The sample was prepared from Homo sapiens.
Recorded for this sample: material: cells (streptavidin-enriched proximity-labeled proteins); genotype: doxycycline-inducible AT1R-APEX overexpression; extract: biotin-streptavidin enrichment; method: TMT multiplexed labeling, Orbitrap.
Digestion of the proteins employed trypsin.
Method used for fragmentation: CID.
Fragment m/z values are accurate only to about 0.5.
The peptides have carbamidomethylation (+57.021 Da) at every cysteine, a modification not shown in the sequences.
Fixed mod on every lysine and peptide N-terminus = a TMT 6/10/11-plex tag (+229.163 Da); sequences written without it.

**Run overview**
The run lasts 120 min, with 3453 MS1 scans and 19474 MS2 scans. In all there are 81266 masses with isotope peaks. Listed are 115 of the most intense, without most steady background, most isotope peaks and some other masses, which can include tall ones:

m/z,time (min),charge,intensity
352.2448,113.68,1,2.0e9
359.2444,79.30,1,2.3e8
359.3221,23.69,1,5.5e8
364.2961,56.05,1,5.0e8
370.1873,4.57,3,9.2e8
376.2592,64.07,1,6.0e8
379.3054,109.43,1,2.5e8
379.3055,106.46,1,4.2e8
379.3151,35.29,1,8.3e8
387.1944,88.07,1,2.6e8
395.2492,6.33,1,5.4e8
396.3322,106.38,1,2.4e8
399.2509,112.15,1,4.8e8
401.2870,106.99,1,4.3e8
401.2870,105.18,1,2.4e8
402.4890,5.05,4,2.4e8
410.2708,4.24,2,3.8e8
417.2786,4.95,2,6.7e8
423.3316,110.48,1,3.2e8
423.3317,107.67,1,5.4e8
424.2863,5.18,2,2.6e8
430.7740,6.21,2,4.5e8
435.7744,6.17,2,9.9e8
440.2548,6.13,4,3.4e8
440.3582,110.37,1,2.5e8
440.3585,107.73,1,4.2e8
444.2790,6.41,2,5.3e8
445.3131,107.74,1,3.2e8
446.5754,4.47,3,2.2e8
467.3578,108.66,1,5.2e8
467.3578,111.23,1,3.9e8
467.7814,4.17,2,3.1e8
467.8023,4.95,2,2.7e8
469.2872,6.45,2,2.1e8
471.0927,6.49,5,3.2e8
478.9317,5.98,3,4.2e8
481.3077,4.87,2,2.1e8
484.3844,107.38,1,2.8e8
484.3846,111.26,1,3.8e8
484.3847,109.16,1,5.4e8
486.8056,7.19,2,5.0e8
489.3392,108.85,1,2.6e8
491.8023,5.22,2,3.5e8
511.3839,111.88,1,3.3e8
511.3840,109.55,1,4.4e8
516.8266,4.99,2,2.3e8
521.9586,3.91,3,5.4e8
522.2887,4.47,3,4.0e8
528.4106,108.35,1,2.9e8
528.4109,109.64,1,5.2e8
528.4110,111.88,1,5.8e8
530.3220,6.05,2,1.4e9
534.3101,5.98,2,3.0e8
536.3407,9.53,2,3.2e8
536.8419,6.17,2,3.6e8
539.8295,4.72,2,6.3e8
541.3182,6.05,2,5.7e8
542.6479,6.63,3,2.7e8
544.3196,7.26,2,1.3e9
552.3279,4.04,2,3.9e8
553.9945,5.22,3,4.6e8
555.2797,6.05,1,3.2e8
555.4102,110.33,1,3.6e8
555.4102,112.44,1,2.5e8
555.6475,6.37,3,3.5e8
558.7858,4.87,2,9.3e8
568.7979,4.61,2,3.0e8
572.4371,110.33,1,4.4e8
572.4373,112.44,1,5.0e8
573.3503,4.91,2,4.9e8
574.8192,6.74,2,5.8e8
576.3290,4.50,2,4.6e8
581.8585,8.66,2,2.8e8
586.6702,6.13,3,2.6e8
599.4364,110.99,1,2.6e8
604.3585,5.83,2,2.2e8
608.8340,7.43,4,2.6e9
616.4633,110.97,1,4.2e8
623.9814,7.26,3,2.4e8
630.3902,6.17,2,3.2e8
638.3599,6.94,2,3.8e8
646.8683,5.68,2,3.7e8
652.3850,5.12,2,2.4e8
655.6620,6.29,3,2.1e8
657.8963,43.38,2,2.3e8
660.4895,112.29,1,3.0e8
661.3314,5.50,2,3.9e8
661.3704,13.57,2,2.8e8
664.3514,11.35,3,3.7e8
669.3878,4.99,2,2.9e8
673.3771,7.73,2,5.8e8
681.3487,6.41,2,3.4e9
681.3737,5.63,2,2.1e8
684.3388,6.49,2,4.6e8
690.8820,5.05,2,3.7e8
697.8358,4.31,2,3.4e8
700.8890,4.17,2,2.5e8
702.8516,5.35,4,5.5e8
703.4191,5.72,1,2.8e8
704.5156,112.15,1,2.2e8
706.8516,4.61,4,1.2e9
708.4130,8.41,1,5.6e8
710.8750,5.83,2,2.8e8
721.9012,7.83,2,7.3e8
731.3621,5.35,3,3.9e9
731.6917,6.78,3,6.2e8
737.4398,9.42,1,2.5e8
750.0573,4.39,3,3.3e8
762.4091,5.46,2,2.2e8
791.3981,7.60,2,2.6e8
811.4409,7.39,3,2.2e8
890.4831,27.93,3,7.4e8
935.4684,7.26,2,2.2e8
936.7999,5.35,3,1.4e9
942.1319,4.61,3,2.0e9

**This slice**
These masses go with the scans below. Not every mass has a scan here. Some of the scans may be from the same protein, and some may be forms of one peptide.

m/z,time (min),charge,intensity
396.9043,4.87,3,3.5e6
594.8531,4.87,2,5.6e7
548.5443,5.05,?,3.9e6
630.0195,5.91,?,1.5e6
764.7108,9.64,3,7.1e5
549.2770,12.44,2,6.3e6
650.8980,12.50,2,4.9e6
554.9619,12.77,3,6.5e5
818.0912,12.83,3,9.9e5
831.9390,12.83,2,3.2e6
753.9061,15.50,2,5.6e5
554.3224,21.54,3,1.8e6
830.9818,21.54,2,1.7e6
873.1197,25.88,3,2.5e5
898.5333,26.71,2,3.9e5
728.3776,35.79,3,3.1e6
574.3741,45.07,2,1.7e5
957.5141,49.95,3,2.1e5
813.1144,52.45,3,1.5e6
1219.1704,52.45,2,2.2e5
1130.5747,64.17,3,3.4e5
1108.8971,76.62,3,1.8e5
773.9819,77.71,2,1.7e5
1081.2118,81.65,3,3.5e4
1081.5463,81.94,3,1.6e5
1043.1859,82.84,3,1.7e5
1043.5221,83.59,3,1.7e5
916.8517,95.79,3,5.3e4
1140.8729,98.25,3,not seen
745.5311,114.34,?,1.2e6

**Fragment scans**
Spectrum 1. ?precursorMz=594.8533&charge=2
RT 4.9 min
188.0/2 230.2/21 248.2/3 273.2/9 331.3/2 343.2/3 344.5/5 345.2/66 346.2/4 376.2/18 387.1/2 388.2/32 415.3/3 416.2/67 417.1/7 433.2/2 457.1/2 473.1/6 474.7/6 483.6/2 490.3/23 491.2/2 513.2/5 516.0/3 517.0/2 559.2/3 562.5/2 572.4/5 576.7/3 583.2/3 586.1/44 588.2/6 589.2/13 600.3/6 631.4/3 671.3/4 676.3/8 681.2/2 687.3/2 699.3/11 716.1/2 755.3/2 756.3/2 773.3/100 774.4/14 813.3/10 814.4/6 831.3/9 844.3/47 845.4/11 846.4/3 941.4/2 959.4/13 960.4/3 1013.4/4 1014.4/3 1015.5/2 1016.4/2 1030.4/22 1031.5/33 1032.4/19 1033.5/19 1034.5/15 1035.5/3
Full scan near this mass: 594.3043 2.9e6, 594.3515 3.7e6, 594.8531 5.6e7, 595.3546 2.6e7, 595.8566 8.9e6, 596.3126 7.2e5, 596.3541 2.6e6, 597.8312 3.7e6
Assignment: DAPSVNK
Confidence in the match: 99%
From: Fibroblast growth factor receptor substrate 2 (FRS2, Q8WU20)
Ions assigned:
376.2  y1+ +K
490.3  y2+ +N
589.2  y3+ +V
676.3  y4+ +S
773.3  y5+ +P
844.3  y6+ +A
345.2  b1+ +D
416.2  b2+ +A
513.2  b3+ +P
600.3  b4+ +S
699.3  b5+ +V
813.3  b6+ +N
473.1  y2-NH3+
755.3  y5-H2O+
681.2  b5-H2O+
388.2  a2+
671.3  a5+
586.1  p-H2O++
417.1  b2+ 13C
491.2  y2+ 13C
774.4  y5+ 13C
814.4  b6+ 13C
845.4  y6+ 13C

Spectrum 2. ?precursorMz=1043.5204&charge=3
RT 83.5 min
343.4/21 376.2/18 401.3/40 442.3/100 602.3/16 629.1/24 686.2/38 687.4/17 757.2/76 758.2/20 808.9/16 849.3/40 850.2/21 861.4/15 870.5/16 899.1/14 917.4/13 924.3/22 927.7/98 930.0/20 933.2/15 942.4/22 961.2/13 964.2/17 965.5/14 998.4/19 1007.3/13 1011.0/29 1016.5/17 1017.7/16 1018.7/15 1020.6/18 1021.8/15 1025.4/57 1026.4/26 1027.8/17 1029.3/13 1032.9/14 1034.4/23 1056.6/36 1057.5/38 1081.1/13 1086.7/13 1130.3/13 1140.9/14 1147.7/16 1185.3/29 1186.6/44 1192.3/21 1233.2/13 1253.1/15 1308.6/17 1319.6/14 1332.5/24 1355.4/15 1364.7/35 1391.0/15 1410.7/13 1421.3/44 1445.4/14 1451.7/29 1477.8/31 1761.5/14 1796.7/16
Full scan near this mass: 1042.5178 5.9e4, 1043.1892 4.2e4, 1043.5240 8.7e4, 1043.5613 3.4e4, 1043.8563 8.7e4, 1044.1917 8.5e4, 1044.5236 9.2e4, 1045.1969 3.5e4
Assignment: IVPFYN(+0.98)GGNCVTDEFEEGIQDIILR
Confidence in the match: 60%
Competing matches: IVPFYNGGN(+0.98)CVTDEFEEGIQDIILR, 30%
The peaks do not settle the modification site.
From: BAG family molecular chaperone regulator 5 (BAG5, Q9UL15)
Ions assigned, assuming the first:
401.3  y3+ +ILR
629.1  y5+ +DI
757.2  y6+ +Q
870.5  y7+ +I
927.7  y8+ +G
1056.6  y9+ +E
1185.3  y10+ +E
1332.5  y11+ +F
1140.9  y20++
442.3  b2+ +IV
686.2  b4+ +PF
849.3  b5+ +Y
964.2  b6+ +N(+0.98)
1192.3  b9+ +GGN
1451.7  b11+ +CV
1796.7  b14+ +TDE
899.1  b14++
1130.3  b18++
1186.6  b19++ +I
1308.6  b21++ +QD
1364.7  b22++ +I
1421.3  b23++ +I
1477.8  b24++ +L
1027.8  b16-H2O++
1355.4  b22-H2O++
758.2  y6+ 13C
850.2  b5+ 13C

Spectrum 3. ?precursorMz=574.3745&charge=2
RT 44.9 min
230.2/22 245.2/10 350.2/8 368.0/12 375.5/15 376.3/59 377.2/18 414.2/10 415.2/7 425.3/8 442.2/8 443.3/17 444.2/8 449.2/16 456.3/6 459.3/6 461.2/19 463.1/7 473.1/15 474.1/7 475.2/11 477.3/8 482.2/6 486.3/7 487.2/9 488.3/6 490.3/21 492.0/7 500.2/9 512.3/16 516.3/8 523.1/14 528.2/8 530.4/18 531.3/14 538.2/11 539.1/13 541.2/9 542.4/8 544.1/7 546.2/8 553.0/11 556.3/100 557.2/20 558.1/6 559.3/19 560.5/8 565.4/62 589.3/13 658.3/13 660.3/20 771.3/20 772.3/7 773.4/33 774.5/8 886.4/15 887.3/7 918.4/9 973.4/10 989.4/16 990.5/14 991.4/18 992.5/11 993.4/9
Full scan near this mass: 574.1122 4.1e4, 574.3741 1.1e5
Assignment: FLVALISR
Confidence in the match: 99%
From: Phosphatidylinositide phosphatase SAC2 (INPP5F, Q9Y2H2)
Ions assigned:
559.3  y5+
658.3  y6+ +V
771.3  y7+ +L
490.3  b2+ +FL
589.3  b3+ +V
660.3  b4+ +A
773.4  b5+ +L
886.4  b6+ +I
973.4  b7+ +S
565.4  p-H2O++
560.5  y5+ 13C
772.3  y7+ 13C
774.5  b5+ 13C
887.3  b6+ 13C

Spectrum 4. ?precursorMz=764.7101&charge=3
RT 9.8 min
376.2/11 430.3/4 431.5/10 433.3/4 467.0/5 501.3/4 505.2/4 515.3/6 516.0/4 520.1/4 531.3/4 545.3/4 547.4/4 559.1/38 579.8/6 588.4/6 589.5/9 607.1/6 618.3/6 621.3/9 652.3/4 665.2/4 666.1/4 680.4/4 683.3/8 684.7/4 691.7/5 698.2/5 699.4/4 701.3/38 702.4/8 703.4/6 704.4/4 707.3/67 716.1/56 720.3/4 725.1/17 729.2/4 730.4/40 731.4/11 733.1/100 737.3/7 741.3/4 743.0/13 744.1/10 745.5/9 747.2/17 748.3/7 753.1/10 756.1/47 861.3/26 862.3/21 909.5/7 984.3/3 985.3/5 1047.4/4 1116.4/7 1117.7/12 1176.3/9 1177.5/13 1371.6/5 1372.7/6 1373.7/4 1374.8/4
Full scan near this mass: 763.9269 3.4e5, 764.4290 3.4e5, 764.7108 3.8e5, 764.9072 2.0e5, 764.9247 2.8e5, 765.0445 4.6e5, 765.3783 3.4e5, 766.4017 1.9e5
Assignment: CNAQGTWEPSAPVCEK
Confidence in the match: 99%
From: Complement receptor type 2 (CR2, P20023)
Ions assigned:
376.2  y1+ +K
505.2  y2+ +E
665.2  y3+ +C
1116.4  y8+
559.1  y8++
1047.4  b7+
1176.3  b8+ +E
747.2  y4-NH3+
756.1  b12-H2O++
431.5  y5++ or b6++
707.3  b11-H2O++ or y10-H2O++
716.1  y10++ or b11++
861.3  y5+ or b6+
748.3  y4-NH3+ 13C

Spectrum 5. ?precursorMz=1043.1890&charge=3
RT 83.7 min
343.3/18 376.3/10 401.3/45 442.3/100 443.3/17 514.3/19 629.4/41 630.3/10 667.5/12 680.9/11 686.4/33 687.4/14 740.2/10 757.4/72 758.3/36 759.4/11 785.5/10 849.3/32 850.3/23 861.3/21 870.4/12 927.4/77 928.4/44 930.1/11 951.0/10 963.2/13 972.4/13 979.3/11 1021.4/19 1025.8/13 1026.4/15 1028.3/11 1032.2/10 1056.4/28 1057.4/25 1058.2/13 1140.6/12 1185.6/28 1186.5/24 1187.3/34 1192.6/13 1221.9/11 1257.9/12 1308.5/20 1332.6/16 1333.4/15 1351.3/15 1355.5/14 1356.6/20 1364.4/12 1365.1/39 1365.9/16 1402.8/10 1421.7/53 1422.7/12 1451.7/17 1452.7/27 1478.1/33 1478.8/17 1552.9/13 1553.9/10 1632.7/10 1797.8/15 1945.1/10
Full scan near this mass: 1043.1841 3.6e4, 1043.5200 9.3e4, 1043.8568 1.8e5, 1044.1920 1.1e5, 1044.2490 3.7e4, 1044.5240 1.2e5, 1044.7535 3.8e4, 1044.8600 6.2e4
Assignment: IVPFYNGGNCVTDEFEEGIQDIILR
Confidence in the match: 99%
From: BAG family molecular chaperone regulator 5 (BAG5, Q9UL15)
Ions assigned:
401.3  y3+ +ILR
514.3  y4+ +I
629.4  y5+ +D
757.4  y6+ +Q
870.4  y7+ +I
927.4  y8+ +G
1056.4  y9+ +E
1185.6  y10+ +E
1332.6  y11+ +F
1026.4  y17++
1221.9  y21++
343.3  b1+ +I
442.3  b2+ +V
686.4  b4+ +PF
849.3  b5+ +Y
972.4  b15++
1364.4  b22++
443.3  b2+ 13C
630.3  y5+ 13C
687.4  b4+ 13C
758.3  y6+ 13C
928.4  y8+ 13C
1186.5  y10+ 13C
1333.4  y11+ 13C

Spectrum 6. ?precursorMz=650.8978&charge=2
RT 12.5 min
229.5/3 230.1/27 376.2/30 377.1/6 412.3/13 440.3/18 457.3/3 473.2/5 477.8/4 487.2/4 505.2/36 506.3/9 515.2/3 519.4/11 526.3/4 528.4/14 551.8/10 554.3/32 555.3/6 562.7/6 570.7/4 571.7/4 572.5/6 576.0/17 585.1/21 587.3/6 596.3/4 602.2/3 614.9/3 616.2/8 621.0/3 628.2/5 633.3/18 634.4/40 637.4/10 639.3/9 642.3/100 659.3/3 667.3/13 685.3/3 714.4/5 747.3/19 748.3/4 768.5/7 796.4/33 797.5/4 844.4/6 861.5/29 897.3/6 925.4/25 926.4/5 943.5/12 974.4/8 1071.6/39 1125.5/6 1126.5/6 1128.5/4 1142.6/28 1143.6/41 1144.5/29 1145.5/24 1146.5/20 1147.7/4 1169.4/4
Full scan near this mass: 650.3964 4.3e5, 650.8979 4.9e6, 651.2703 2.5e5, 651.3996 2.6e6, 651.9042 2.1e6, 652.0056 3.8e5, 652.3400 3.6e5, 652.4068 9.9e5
Assignment: PLNLEEK
Confidence in the match: 99%
From: Eukaryotic translation initiation factor 4 gamma 1 (EIF4G1, Q04637)
Ions assigned:
376.2  y1+ +K
505.2  y2+ +E
634.4  y3+ +E
747.3  y4+ +L
861.5  y5+ +N
974.4  y6+ +L
440.3  b2+ +PL
554.3  b3+ +N
667.3  b4+ +L
796.4  b5+ +E
925.4  b6+ +E
487.2  y2-H2O+
616.2  y3-H2O+
844.4  y5-NH3+
412.3  a2+
526.3  a3+
639.3  a4+
768.5  a5+
642.3  p-H2O++
377.1  y1+ 13C
506.3  y2+ 13C
555.3  b3+ 13C
748.3  y4+ 13C
797.5  b5+ 13C
926.4  b6+ 13C

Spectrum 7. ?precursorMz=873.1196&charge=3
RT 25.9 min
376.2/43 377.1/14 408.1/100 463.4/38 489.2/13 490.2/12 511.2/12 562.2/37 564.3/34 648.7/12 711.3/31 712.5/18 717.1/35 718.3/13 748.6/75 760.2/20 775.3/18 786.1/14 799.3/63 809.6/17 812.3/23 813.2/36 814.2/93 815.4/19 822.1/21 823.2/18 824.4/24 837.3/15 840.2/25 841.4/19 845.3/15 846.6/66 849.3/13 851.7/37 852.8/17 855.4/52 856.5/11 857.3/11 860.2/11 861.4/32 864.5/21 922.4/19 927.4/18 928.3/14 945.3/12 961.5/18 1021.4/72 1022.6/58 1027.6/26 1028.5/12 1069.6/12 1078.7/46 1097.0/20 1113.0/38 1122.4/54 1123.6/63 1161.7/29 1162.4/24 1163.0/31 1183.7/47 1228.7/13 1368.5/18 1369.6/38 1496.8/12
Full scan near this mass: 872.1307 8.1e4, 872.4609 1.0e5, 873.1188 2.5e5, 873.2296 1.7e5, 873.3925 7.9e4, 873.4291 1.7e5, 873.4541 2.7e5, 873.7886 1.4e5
Assignment: VYNTSGAVTPQDDLSEFTSK
Confidence in the match: 99%
From: Netrin receptor UNC5C (UNC5C, O95185)
Ions assigned:
376.2  y1+ +K
463.4  y2+ +S
564.3  y3+ +T
711.3  y4+ +F
840.2  y5+ +E
927.4  y6+ +S
748.6  y11++
799.3  y12++ +T
922.4  b7+
1021.4  b8+ +V
511.2  b8++
1122.4  b9+ +T
1027.6  b17++
377.1  y1+ 13C
712.5  y4+ 13C
1022.6  b8+ 13C

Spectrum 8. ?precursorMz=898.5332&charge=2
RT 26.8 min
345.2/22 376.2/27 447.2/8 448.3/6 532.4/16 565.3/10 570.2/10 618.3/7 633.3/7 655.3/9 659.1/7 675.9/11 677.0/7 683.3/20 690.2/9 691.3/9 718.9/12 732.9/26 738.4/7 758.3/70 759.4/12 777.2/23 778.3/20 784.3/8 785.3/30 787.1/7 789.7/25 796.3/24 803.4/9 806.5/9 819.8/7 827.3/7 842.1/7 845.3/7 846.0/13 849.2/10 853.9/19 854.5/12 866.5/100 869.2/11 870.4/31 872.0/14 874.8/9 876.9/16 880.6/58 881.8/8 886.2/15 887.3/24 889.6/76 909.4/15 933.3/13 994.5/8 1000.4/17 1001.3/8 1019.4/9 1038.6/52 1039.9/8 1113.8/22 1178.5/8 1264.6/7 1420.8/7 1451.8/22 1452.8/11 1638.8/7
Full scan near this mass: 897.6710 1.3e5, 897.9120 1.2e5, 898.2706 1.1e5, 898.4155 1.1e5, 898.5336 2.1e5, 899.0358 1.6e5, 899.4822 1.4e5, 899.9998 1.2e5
Assignment: DPQILLEPEGVK
Confidence in the match: 99%
From: Fibroblast growth factor receptor substrate 2 (FRS2, Q8WU20)
Ions assigned:
376.2  y1+ +K
532.4  y3+ +GV
758.3  y5+ +PE
887.3  y6+ +E
1000.4  y7+ +L
1113.8  y8+ +L
1451.8  y11+ +PQI
345.2  b1+ +D
570.2  b3+ +PQ
683.3  b4+ +I
796.3  b5+ +L
909.4  b6+ +L
1038.6  b7+ +E
1264.6  b9+ +PE
1420.8  b11+ +GV
870.4  y6-NH3+
655.3  a4+
889.6  p-H2O++
759.4  y5+ 13C
1001.3  y7+ 13C
1452.8  y11+ 13C

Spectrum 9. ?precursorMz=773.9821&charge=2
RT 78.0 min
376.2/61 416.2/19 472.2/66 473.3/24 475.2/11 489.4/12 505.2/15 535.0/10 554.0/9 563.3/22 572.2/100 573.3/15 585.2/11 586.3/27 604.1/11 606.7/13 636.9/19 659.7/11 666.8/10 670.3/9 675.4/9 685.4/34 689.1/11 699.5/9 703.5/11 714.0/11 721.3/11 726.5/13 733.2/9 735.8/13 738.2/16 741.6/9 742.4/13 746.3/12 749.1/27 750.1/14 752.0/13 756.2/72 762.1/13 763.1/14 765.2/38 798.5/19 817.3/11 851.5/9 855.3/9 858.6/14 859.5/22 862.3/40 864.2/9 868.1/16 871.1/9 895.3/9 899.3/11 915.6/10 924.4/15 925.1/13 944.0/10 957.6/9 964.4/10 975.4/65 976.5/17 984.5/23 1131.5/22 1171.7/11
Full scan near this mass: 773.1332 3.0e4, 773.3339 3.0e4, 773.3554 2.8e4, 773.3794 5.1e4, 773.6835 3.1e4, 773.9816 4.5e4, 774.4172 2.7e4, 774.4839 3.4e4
Assignment: WFWLLPVK
Confidence in the match: 99%
From: HEAT repeat-containing protein 1 (HEATR1, Q9H583)
Ions assigned:
376.2  y1+ +K
475.2  y2+ +V
572.2  y3+ +P
685.4  y4+ +L
798.5  y5+ +L
984.5  y6+ +W
1131.5  y7+ +F
416.2  b1+ +W
563.3  b2+ +F
749.1  b3+ +W
862.3  b4+ +L
975.4  b5+ +L
1171.7  b7+ +PV
721.3  a3+
765.2  p-H2O++
573.3  y3+ 13C
750.1  b3+ 13C
976.5  b5+ 13C

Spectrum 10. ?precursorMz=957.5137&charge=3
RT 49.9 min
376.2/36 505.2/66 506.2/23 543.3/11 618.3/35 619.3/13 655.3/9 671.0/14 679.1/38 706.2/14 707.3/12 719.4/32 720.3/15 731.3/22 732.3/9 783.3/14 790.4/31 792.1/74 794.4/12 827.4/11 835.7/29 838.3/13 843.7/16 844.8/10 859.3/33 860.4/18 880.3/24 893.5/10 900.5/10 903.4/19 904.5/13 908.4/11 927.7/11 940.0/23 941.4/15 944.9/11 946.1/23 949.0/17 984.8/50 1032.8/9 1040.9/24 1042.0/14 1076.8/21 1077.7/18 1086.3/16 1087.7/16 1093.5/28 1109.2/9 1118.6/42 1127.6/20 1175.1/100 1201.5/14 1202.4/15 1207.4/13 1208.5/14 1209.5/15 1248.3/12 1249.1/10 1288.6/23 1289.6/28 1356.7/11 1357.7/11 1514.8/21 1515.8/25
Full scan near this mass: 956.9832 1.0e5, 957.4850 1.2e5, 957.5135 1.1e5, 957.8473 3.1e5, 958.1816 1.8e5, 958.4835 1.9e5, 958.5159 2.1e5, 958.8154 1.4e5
Assignment: EQMIQVQDSPEPDQLLATLEK
Confidence in the match: 99%
From: Serine/threonine-protein phosphatase 6 regulatory subunit 1 (PPP6R1, Q9UPN7)
Ions assigned:
376.2  y1+ +K
505.2  y2+ +E
719.4  y4+ +TL
790.4  y5+ +A
903.4  y6+ +L
1356.7  y10+
679.1  y10++
792.1  y12++ +PE
835.7  y13++ +S
893.5  y14++ +D
731.3  b4+
859.3  b5+ +Q
1201.5  b8+ +VQD
1288.6  b9+ +S
1514.8  b11+ +PE
984.8  b15++
1040.9  b16++ +L
1076.8  b17++ +A
941.4  b6-NH3+
618.3  y3+ or b3+
1248.3  b20++ or y20-NH3++
506.2  y2+ 13C
720.3  y4+ 13C
732.3  b4+ 13C
860.4  b5+ 13C
904.5  y6+ 13C

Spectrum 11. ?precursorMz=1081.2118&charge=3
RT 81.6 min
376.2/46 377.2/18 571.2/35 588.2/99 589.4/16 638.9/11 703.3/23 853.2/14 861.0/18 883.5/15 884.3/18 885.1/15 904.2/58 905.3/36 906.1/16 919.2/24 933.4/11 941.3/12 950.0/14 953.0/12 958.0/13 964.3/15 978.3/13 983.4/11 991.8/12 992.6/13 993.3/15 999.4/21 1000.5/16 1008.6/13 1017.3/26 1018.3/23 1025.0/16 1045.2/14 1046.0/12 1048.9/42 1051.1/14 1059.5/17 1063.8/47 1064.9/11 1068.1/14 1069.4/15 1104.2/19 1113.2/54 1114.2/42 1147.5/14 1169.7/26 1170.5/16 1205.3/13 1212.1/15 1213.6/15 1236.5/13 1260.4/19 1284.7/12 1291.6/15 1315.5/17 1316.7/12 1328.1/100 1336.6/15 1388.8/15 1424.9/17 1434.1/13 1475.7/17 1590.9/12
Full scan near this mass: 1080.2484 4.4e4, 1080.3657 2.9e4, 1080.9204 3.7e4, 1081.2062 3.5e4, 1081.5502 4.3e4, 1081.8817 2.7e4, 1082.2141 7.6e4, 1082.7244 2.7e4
Assignment: LIDWLEDAESHLDSELEISNDPDK
Confidence in the match: 99%
From: Microtubule-actin cross-linking factor 1, isoforms 1/2/3/4/5 (MACF1, Q9UPN3)
Ions assigned:
376.2  y1+ +K
588.2  y3+ +PD
703.3  y4+ +D
904.2  y6+ +SN
1017.3  y7+ +I
1475.7  y11+
964.3  y15++
571.2  b3+ +LID
999.4  b6+ +WLE
884.3  b13++
991.8  b15++ +SE
1048.9  b16++ +L
1113.2  b17++ +E
1169.7  b18++ +I
1328.1  b21++ +SND
1104.2  b17-H2O++
589.4  y3+ 13C
905.3  y6+ 13C
1000.5  b6+ 13C

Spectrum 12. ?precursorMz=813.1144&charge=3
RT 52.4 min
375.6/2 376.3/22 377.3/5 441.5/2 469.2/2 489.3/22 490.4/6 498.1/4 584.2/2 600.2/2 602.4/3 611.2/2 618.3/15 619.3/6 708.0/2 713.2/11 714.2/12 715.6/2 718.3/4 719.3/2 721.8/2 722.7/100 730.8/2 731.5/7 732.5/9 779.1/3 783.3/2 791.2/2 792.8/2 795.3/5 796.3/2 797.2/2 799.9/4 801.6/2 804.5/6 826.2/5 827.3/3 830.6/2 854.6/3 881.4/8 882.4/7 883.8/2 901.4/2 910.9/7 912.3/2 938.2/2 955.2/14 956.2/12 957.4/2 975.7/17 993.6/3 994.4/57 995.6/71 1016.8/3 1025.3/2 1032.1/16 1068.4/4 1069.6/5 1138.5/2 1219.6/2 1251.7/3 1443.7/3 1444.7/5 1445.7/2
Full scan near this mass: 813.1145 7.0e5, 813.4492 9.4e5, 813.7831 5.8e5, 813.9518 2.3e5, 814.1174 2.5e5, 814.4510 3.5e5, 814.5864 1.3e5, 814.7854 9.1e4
Assignment: VLFEYIPQNEDELELK
Confidence in the match: 99%
From: CD2-associated protein (CD2AP, Q9Y5K6)
Ions assigned:
376.3  y1+ +K
489.3  y2+ +L
618.3  y3+ +E
731.5  y4+ +L
975.7  y6+ +DE
1443.7  y10+
722.7  y10++
779.1  y11++ +I
718.3  b4+
881.4  b5+ +Y
994.4  b6+ +I
1219.6  b8+ +PQ
1444.7  b10-H2O+
713.2  y10-H2O++ or y4-H2O+
377.3  y1+ 13C
490.4  y2+ 13C
619.3  y3+ 13C
719.3  b4+ 13C

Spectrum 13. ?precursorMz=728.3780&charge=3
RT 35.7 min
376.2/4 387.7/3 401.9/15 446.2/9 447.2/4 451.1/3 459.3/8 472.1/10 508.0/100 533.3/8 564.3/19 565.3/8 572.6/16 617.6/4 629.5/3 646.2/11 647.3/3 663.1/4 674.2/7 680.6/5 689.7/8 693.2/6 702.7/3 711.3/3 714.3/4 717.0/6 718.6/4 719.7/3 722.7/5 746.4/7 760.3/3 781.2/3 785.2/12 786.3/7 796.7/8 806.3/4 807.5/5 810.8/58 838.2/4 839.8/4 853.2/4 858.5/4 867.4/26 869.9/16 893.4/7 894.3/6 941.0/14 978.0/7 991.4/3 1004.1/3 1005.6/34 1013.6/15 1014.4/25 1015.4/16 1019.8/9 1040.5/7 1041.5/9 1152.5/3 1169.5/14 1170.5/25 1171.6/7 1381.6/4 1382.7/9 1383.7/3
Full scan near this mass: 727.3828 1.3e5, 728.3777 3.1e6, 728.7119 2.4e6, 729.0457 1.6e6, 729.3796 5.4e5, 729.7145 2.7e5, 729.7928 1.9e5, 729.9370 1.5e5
Assignment: SESIRPDEFSLEIFER
Confidence in the match: 99%
From: 1-phosphatidylinositol 4,5-bisphosphate phosphodiesterase beta-3 (PLCB3, Q01970)
Ions assigned:
451.1  y3+ +FER
564.3  y4+ +I
693.2  y5+ +E
893.4  y7+ +SL
1040.5  y8+ +F
1169.5  y9+ +E
1381.6  y11+ +PD
869.9  y14++ +SIR
446.2  b2+ +SE
533.3  b3+ +S
401.9  b5++ +IR
1014.4  b7+ +PD
508.0  b7++
572.6  b8++ +E
810.8  b12++
867.4  b13++ +I
1152.5  y9-NH3+
646.2  b9++ or b4+
565.3  y4+ 13C
1015.4  b7+ 13C

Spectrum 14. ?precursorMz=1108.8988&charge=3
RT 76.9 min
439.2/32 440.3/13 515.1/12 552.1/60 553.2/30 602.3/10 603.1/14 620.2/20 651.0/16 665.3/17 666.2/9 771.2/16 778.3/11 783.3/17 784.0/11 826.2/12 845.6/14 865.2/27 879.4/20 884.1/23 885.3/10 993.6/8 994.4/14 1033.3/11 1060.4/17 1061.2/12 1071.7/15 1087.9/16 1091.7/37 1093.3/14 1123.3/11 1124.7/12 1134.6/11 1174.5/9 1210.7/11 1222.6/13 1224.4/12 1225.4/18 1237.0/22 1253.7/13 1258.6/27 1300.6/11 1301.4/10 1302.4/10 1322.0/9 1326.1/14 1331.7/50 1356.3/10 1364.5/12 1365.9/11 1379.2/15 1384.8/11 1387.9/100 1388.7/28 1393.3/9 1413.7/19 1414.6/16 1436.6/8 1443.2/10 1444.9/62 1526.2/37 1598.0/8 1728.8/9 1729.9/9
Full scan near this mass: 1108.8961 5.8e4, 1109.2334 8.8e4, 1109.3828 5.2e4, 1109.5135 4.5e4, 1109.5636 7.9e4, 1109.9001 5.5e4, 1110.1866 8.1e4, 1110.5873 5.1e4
Assignment: VINVDDDGNELGSGIMELTDTELILYTR
Confidence in the match: 90%
From: Fibroblast growth factor receptor substrate 2 (FRS2, Q8WU20)
Ions assigned:
439.2  y3+ +YTR
552.1  y4+ +L
665.3  y5+ +I
778.3  y6+ +L
1123.3  y9+ +DTE
1224.4  y10+ +T
1134.6  y20++
1300.6  b10+
1413.7  b11+ +L
994.4  b17++
440.3  y3+ 13C
666.2  y5+ 13C
1414.6  b11+ 13C

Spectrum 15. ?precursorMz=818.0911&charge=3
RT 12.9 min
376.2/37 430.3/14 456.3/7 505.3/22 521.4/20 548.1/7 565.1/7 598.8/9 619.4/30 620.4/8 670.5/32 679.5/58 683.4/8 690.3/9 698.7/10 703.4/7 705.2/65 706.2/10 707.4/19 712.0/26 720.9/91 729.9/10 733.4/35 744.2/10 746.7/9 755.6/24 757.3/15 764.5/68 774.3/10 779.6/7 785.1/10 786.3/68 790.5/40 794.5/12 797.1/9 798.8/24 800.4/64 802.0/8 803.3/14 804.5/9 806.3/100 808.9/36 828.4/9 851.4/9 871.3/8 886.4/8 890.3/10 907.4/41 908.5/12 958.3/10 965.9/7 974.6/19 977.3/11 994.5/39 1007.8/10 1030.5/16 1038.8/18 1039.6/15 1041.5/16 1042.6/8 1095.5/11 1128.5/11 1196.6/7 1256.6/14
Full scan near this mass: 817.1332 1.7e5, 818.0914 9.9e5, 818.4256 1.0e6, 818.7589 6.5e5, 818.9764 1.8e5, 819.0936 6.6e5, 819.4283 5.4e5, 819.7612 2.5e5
Assignment: IINLDNESQTTSSSNNEK
Confidence in the match: 99%
From: WD repeat-containing protein 48 (WDR48, Q8TAF3)
Ions assigned:
376.2  y1+ +K
505.3  y2+ +E
619.4  y3+ +N
733.4  y4+ +N
907.4  y6+ +SS
994.5  y7+ +S
1095.5  y8+ +T
1196.6  y9+ +T
598.8  y9++
456.3  b2+ +II
683.4  b4+ +NL
1041.5  b7+ +DNE
1128.5  b8+ +S
1256.6  b9+ +Q
679.5  b10++ +T
729.9  b11++ +T
974.6  b16++
1038.8  b17++ +E
670.5  b10-H2O++
720.9  b11-H2O++
764.5  b12-H2O++
851.4  b14-H2O++
620.4  y3+ 13C
908.5  y6+ 13C
1042.6  b7+ 13C

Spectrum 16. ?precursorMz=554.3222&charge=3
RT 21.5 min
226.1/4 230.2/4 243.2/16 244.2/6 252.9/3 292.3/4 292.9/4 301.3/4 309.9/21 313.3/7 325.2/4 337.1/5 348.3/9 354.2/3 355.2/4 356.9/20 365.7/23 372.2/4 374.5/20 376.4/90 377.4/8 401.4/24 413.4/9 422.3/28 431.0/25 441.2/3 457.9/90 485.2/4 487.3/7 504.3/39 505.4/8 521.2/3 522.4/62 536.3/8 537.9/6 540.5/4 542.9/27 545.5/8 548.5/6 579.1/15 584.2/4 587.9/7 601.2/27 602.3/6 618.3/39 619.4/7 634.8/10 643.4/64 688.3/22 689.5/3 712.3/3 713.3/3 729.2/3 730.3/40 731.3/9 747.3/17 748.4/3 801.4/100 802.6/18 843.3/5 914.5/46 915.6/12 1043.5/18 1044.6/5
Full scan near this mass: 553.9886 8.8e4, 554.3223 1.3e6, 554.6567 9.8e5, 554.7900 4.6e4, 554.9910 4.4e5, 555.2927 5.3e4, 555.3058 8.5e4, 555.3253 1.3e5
Assignment: TLDEILENQK
Confidence in the match: 90%
Ions assigned:
376.4  y1+ +K
504.3  y2+ +Q
618.3  y3+ +N
309.9  y3++
747.3  y4+ +E
431.0  y5++ +L
688.3  b4+
801.4  b5+ +I
401.4  b5++
914.5  b6+ +L
457.9  b6++
1043.5  b7+ +E
522.4  b7++
579.1  b8++ +N
643.4  b9++ +Q
542.9  y7-H2O++
601.2  y3-NH3+ or y8-NH3++
634.8  b9-H2O++ or b9-NH3++
377.4  y1+ 13C
505.4  y2+ 13C
619.4  y3+ 13C
748.4  y4+ 13C
802.6  b5+ 13C
915.6  b6+ 13C
1044.6  b7+ 13C

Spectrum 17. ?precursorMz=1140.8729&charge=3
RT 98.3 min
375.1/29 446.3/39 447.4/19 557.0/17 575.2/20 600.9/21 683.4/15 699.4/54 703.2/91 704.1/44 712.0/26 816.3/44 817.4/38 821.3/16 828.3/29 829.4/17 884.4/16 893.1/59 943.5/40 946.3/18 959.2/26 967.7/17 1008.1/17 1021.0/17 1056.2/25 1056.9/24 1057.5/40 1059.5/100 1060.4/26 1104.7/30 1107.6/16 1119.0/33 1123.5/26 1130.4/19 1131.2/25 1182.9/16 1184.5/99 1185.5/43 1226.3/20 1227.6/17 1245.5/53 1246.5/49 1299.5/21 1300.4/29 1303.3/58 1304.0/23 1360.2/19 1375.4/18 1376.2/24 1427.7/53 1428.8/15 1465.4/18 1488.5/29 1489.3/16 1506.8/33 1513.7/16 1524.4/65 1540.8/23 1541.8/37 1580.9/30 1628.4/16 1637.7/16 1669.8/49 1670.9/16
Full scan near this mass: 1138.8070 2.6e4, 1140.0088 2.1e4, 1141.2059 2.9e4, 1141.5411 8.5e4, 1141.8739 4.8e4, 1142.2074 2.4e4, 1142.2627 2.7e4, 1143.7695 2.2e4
Assignment: IDQIEDLQDQLEDMMEDANEIQEALSR
Confidence in the match: 99%
From: Charged multivesicular body protein 5 (CHMP5, Q9NZZ3)
Ions assigned:
375.1  y3+ +LSR
446.3  y4+ +A
575.2  y5+ +E
816.3  y7+ +IQ
1059.5  y9+ +NE
1245.5  y11+ +DA
1119.0  y19++
1182.9  y20++ +Q
699.4  b4+
943.5  b6+ +ED
1184.5  b8+ +LQ
1427.7  b10+ +DQ
1540.8  b11+ +L
1669.8  b12+ +E
893.1  b13++ +D
1303.3  b20++
1488.5  b23++ +IQE
1227.6  y11-H2O+
1060.4  y9+ 13C
1185.5  b8+ 13C
1246.5  y11+ 13C
1428.8  b10+ 13C
1670.9  b12+ 13C

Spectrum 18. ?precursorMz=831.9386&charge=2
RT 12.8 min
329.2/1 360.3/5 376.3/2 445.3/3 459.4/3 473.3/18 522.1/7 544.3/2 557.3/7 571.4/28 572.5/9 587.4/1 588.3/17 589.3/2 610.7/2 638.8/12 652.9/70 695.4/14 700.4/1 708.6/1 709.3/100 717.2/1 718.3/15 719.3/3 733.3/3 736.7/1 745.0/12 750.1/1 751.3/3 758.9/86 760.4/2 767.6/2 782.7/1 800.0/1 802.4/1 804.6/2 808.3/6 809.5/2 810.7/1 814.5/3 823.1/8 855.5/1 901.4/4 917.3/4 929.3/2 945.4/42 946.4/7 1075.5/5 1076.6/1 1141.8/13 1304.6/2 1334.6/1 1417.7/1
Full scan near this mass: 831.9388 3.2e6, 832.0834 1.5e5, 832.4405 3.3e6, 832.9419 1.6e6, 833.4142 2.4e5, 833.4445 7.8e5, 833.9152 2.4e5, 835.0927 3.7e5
Assignment: VSGDYGHPVYIVQ
Confidence in the match: 99%
From: Ephrin-B1 (EFNB1, P98172) (or a close relative)
Ions assigned:
522.1  y4+
718.3  y6+ +PV
1075.5  y9+ +YGH
473.3  b3+ +VSG
588.3  b4+ +D
751.3  b5+ +Y
808.3  b6+ +G
945.4  b7+ +H
1141.8  b9+ +PV
571.4  b9++
1304.6  b10+ +Y
652.9  b10++
1417.7  b11+ +I
709.3  b11++
758.9  b12++ +V
733.3  b5-H2O+
445.3  a3+
917.3  a7+
823.1  p-H2O++
589.3  b4+ 13C
719.3  y6+ 13C
946.4  b7+ 13C
1076.6  y9+ 13C

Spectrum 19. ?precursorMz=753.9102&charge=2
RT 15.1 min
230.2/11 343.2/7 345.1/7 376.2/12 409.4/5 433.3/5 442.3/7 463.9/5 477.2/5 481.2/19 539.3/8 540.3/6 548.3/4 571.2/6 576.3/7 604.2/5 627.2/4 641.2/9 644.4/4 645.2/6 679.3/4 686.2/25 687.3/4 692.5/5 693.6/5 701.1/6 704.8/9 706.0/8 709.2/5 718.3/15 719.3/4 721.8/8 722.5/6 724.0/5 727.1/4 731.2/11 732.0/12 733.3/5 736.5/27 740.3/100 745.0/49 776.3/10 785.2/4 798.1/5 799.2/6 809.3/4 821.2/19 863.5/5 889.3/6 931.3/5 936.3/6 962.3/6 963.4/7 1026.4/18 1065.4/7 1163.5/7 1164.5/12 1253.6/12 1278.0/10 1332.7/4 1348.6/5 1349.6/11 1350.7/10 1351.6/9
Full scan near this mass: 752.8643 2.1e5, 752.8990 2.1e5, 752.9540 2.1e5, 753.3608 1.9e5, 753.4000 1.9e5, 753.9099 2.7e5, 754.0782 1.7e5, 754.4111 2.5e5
Assignment: LVEDVTNFQGR
Confidence in the match: 99%
From: Rho guanine nucleotide exchange factor 28 (ARHGEF28, Q8N1W1)
Ions assigned:
821.2  y7+
936.3  y8+ +D
1065.4  y9+ +E
1164.5  y10+ +V
343.2  b1+ +L
442.3  b2+ +V
571.2  b3+ +E
686.2  b4+ +D
785.2  b5+ +V
1332.7  b10+
604.2  y5-NH3+
745.0  p-H2O++
687.3  b4+ 13C

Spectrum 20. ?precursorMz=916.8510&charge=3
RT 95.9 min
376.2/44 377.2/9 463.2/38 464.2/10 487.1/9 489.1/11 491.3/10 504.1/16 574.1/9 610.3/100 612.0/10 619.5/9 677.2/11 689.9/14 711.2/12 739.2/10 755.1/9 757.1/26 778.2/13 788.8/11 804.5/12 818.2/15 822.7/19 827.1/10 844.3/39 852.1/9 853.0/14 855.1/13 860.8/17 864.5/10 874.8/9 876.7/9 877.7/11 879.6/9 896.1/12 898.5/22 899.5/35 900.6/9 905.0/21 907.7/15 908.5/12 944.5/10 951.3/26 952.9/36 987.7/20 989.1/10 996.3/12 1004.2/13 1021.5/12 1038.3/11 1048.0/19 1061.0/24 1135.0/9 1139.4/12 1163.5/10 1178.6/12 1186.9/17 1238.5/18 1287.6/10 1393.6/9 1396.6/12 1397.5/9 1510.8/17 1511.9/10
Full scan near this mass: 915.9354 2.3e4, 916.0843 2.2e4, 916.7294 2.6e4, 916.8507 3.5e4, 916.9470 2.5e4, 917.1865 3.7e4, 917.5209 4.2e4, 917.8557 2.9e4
Assignment: LYGFLQSTGSLNPLLASFFSK
Confidence in the match: 99%
From: Serine/threonine-protein phosphatase 6 regulatory subunit 1 (PPP6R1, Q9UPN7)
Ions assigned:
376.2  y1+ +K
463.2  y2+ +S
610.3  y3+ +F
844.3  y5+ +SF
1238.5  y9+
677.2  y10++ +N
899.5  y15++
951.3  b6+
1038.3  b7+ +S
1139.4  b8+ +T
1396.6  b11+ +GSL
1510.8  b12+ +N
804.5  b13++ +P
860.8  b14++ +L
952.9  b16++ +LA
996.3  b17++ +S
1186.9  b20++ +FFS
739.2  y4-H2O+
689.9  b11-H2O++
852.1  b14-H2O++
1061.0  b18-H2O++
377.2  y1+ 13C
464.2  y2+ 13C
1397.5  b11+ 13C
1511.9  b12+ 13C

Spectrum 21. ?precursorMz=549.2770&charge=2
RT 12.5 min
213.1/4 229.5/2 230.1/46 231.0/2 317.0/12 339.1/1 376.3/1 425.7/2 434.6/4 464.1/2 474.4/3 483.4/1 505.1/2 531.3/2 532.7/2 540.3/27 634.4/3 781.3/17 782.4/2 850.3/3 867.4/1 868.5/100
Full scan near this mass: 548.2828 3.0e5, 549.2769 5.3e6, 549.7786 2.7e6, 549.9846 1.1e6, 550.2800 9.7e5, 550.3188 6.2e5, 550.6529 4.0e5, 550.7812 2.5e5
Assignment: FQEFSPN
Confidence in the match: 98%
From: Ephrin-B1 (EFNB1, P98172) (or a close relative)
Ions assigned:
230.1  y2+ +PN
317.0  y3+ +S
505.1  b2+ +FQ
634.4  b3+ +E
781.3  b4+ +F
868.5  b5+ +S
213.1  y2-NH3+
850.3  b5-H2O+
540.3  p-H2O++
782.4  b4+ 13C

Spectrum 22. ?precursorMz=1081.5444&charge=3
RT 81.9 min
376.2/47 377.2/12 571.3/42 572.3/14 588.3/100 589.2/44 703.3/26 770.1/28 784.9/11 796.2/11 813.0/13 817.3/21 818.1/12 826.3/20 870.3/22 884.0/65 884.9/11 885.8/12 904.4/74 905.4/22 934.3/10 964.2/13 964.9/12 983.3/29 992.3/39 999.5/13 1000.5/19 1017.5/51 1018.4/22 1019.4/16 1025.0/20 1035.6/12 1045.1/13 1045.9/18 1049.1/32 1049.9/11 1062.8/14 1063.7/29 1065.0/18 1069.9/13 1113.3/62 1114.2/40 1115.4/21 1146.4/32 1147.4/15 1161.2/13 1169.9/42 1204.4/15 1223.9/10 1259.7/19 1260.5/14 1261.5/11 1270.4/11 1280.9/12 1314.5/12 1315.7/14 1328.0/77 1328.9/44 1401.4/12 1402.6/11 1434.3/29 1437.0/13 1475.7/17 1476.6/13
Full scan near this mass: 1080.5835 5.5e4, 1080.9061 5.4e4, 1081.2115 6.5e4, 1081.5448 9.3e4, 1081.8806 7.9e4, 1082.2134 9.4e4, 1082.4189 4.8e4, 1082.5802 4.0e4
Assignment: LIDWLEDAESHLDSELEISNDPDK picked at isotope +1
Confidence in the match: 95%
From: Microtubule-actin cross-linking factor 1, isoforms 1/2/3/4/5 (MACF1, Q9UPN3)
Ions assigned:
376.2  y1+ +K
588.3  y3+ +PD
703.3  y4+ +D
817.3  y5+ +N
904.4  y6+ +S
1017.5  y7+ +I
1146.4  y8+ +E
1259.7  y9+ +L
1475.7  y11+ +SE
964.9  y15++
1065.0  y17++ +AE
571.3  b3+ +LID
999.5  b6+ +WLE
1314.5  b9+ +DAE
826.3  b12++ +SHL
884.0  b13++ +D
992.3  b15++ +SE
1113.3  b17++ +LE
1169.9  b18++ +I
1328.0  b21++ +SND
377.2  y1+ 13C
572.3  b3+ 13C
589.2  y3+ 13C
818.1  y5+ 13C
905.4  y6+ 13C
1018.4  y7+ 13C
1147.4  y8+ 13C
1260.5  y9+ 13C
1476.6  y11+ 13C

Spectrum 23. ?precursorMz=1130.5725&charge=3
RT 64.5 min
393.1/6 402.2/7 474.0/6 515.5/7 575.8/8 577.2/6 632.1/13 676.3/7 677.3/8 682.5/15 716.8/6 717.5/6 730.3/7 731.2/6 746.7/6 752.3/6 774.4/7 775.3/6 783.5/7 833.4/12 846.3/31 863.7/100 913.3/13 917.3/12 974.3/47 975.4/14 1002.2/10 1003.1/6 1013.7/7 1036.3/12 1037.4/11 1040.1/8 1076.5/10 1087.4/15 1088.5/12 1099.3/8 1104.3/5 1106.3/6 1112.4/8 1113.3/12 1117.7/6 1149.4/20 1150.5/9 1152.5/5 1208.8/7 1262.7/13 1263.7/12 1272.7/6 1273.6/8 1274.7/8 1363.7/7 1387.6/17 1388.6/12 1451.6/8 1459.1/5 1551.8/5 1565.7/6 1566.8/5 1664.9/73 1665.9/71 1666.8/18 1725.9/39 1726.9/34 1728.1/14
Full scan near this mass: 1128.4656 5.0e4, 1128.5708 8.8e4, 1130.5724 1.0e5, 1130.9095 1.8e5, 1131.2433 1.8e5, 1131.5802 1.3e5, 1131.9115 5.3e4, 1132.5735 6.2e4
Assignment: YPSVACEILTSDVPQINDALGADESLLNR
Confidence in the match: 99%
From: Serine/threonine-protein phosphatase 6 regulatory subunit 1 (PPP6R1, Q9UPN7)
Ions assigned:
402.2  y3+ +LNR
846.3  y7+
917.3  y8+ +A
974.3  y9+ +G
1087.4  y10+ +L
1273.6  y12+ +DA
1387.6  y13+ +N
1725.9  y16+ +PQI
863.7  y16++
913.3  y17++ +V
393.1  b1+ +Y
577.2  b3+ +PS
676.3  b4+ +V
1036.3  b7+ +ACE
1149.4  b8+ +I
1262.7  b9+ +L
1363.7  b10+ +T
682.5  b10++
1565.7  b12+ +SD
1664.9  b13+ +V
1002.2  b16++ +PQI
1208.8  b20++
1272.7  b22++ +GA
1112.4  y21-NH3++ or y21-H2O++
975.4  y9+ 13C
1088.5  y10+ 13C
1150.5  b8+ 13C
1263.7  b9+ 13C
1388.6  y13+ 13C
1566.8  b12+ 13C
1665.9  b13+ 13C
1726.9  y16+ 13C

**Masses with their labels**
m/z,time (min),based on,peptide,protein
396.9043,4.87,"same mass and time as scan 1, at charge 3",DAPSVNK,FRS2
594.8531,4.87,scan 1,DAPSVNK,FRS2
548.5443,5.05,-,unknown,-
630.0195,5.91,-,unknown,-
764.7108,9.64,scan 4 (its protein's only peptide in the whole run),CNAQGTWEPSAPVCEK,CR2 (rests on one peptide)
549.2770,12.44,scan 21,FQEFSPN,EFNB1 (or a close relative)
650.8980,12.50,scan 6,PLNLEEK,EIF4G1
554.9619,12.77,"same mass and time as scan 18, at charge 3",VSGDYGHPVYIVQ,EFNB1 (or a close relative)
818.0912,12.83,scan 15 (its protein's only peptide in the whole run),IINLDNESQTTSSSNNEK,WDR48 (rests on one peptide)
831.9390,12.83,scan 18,VSGDYGHPVYIVQ,EFNB1 (or a close relative)
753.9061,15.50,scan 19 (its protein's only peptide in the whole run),LVEDVTNFQGR,ARHGEF28 (rests on one peptide)
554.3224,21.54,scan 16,TLDEILENQK,-
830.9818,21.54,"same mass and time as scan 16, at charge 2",TLDEILENQK,-
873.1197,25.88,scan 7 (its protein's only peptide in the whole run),VYNTSGAVTPQDDLSEFTSK,UNC5C (rests on one peptide)
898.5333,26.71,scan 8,DPQILLEPEGVK,FRS2
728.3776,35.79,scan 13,SESIRPDEFSLEIFER,PLCB3
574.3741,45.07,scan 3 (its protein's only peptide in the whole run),FLVALISR,INPP5F (rests on one peptide)
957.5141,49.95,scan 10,EQMIQVQDSPEPDQLLATLEK,PPP6R1
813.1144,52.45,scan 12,VLFEYIPQNEDELELK,CD2AP
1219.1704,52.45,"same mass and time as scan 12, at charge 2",VLFEYIPQNEDELELK,CD2AP
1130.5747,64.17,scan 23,YPSVACEILTSDVPQINDALGADESLLNR,PPP6R1
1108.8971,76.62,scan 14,VINVDDDGNELGSGIMELTDTELILYTR,FRS2
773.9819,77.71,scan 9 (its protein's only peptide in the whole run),WFWLLPVK,HEATR1 (rests on one peptide)
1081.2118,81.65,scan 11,LIDWLEDAESHLDSELEISNDPDK,MACF1
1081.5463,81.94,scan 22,LIDWLEDAESHLDSELEISNDPDK picked at isotope +1,MACF1
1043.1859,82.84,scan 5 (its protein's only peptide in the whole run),IVPFYNGGNCVTDEFEEGIQDIILR,BAG5 (rests on one peptide)
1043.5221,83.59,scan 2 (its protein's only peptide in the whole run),IVPFYN(+0.98)GGNCVTDEFEEGIQDIILR (site uncertain),BAG5 (rests on one peptide)
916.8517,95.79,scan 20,LYGFLQSTGSLNPLLASFFSK,PPP6R1
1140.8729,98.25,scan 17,IDQIEDLQDQLEDMMEDANEIQEALSR,CHMP5
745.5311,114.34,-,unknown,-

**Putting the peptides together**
- Scans 1, 8 and 14: 3 peptides of Fibroblast growth factor receptor substrate 2 (FRS2, Q8WU20). These scans cover residues 23-50, 239-250 and 297-303 of its 508 residues.
- Scans 10, 20 and 23: 3 peptides of Serine/threonine-protein phosphatase 6 regulatory subunit 1 (PPP6R1, Q9UPN7). These scans cover residues 77-126 and 224-244 of its 881 residues.
- Scans 18 and 21: 2 peptides of Ephrin-B1 (EFNB1, P98172). These scans cover residues 114-120 and 320-332 of its 346 residues. Each could also come from a close relative.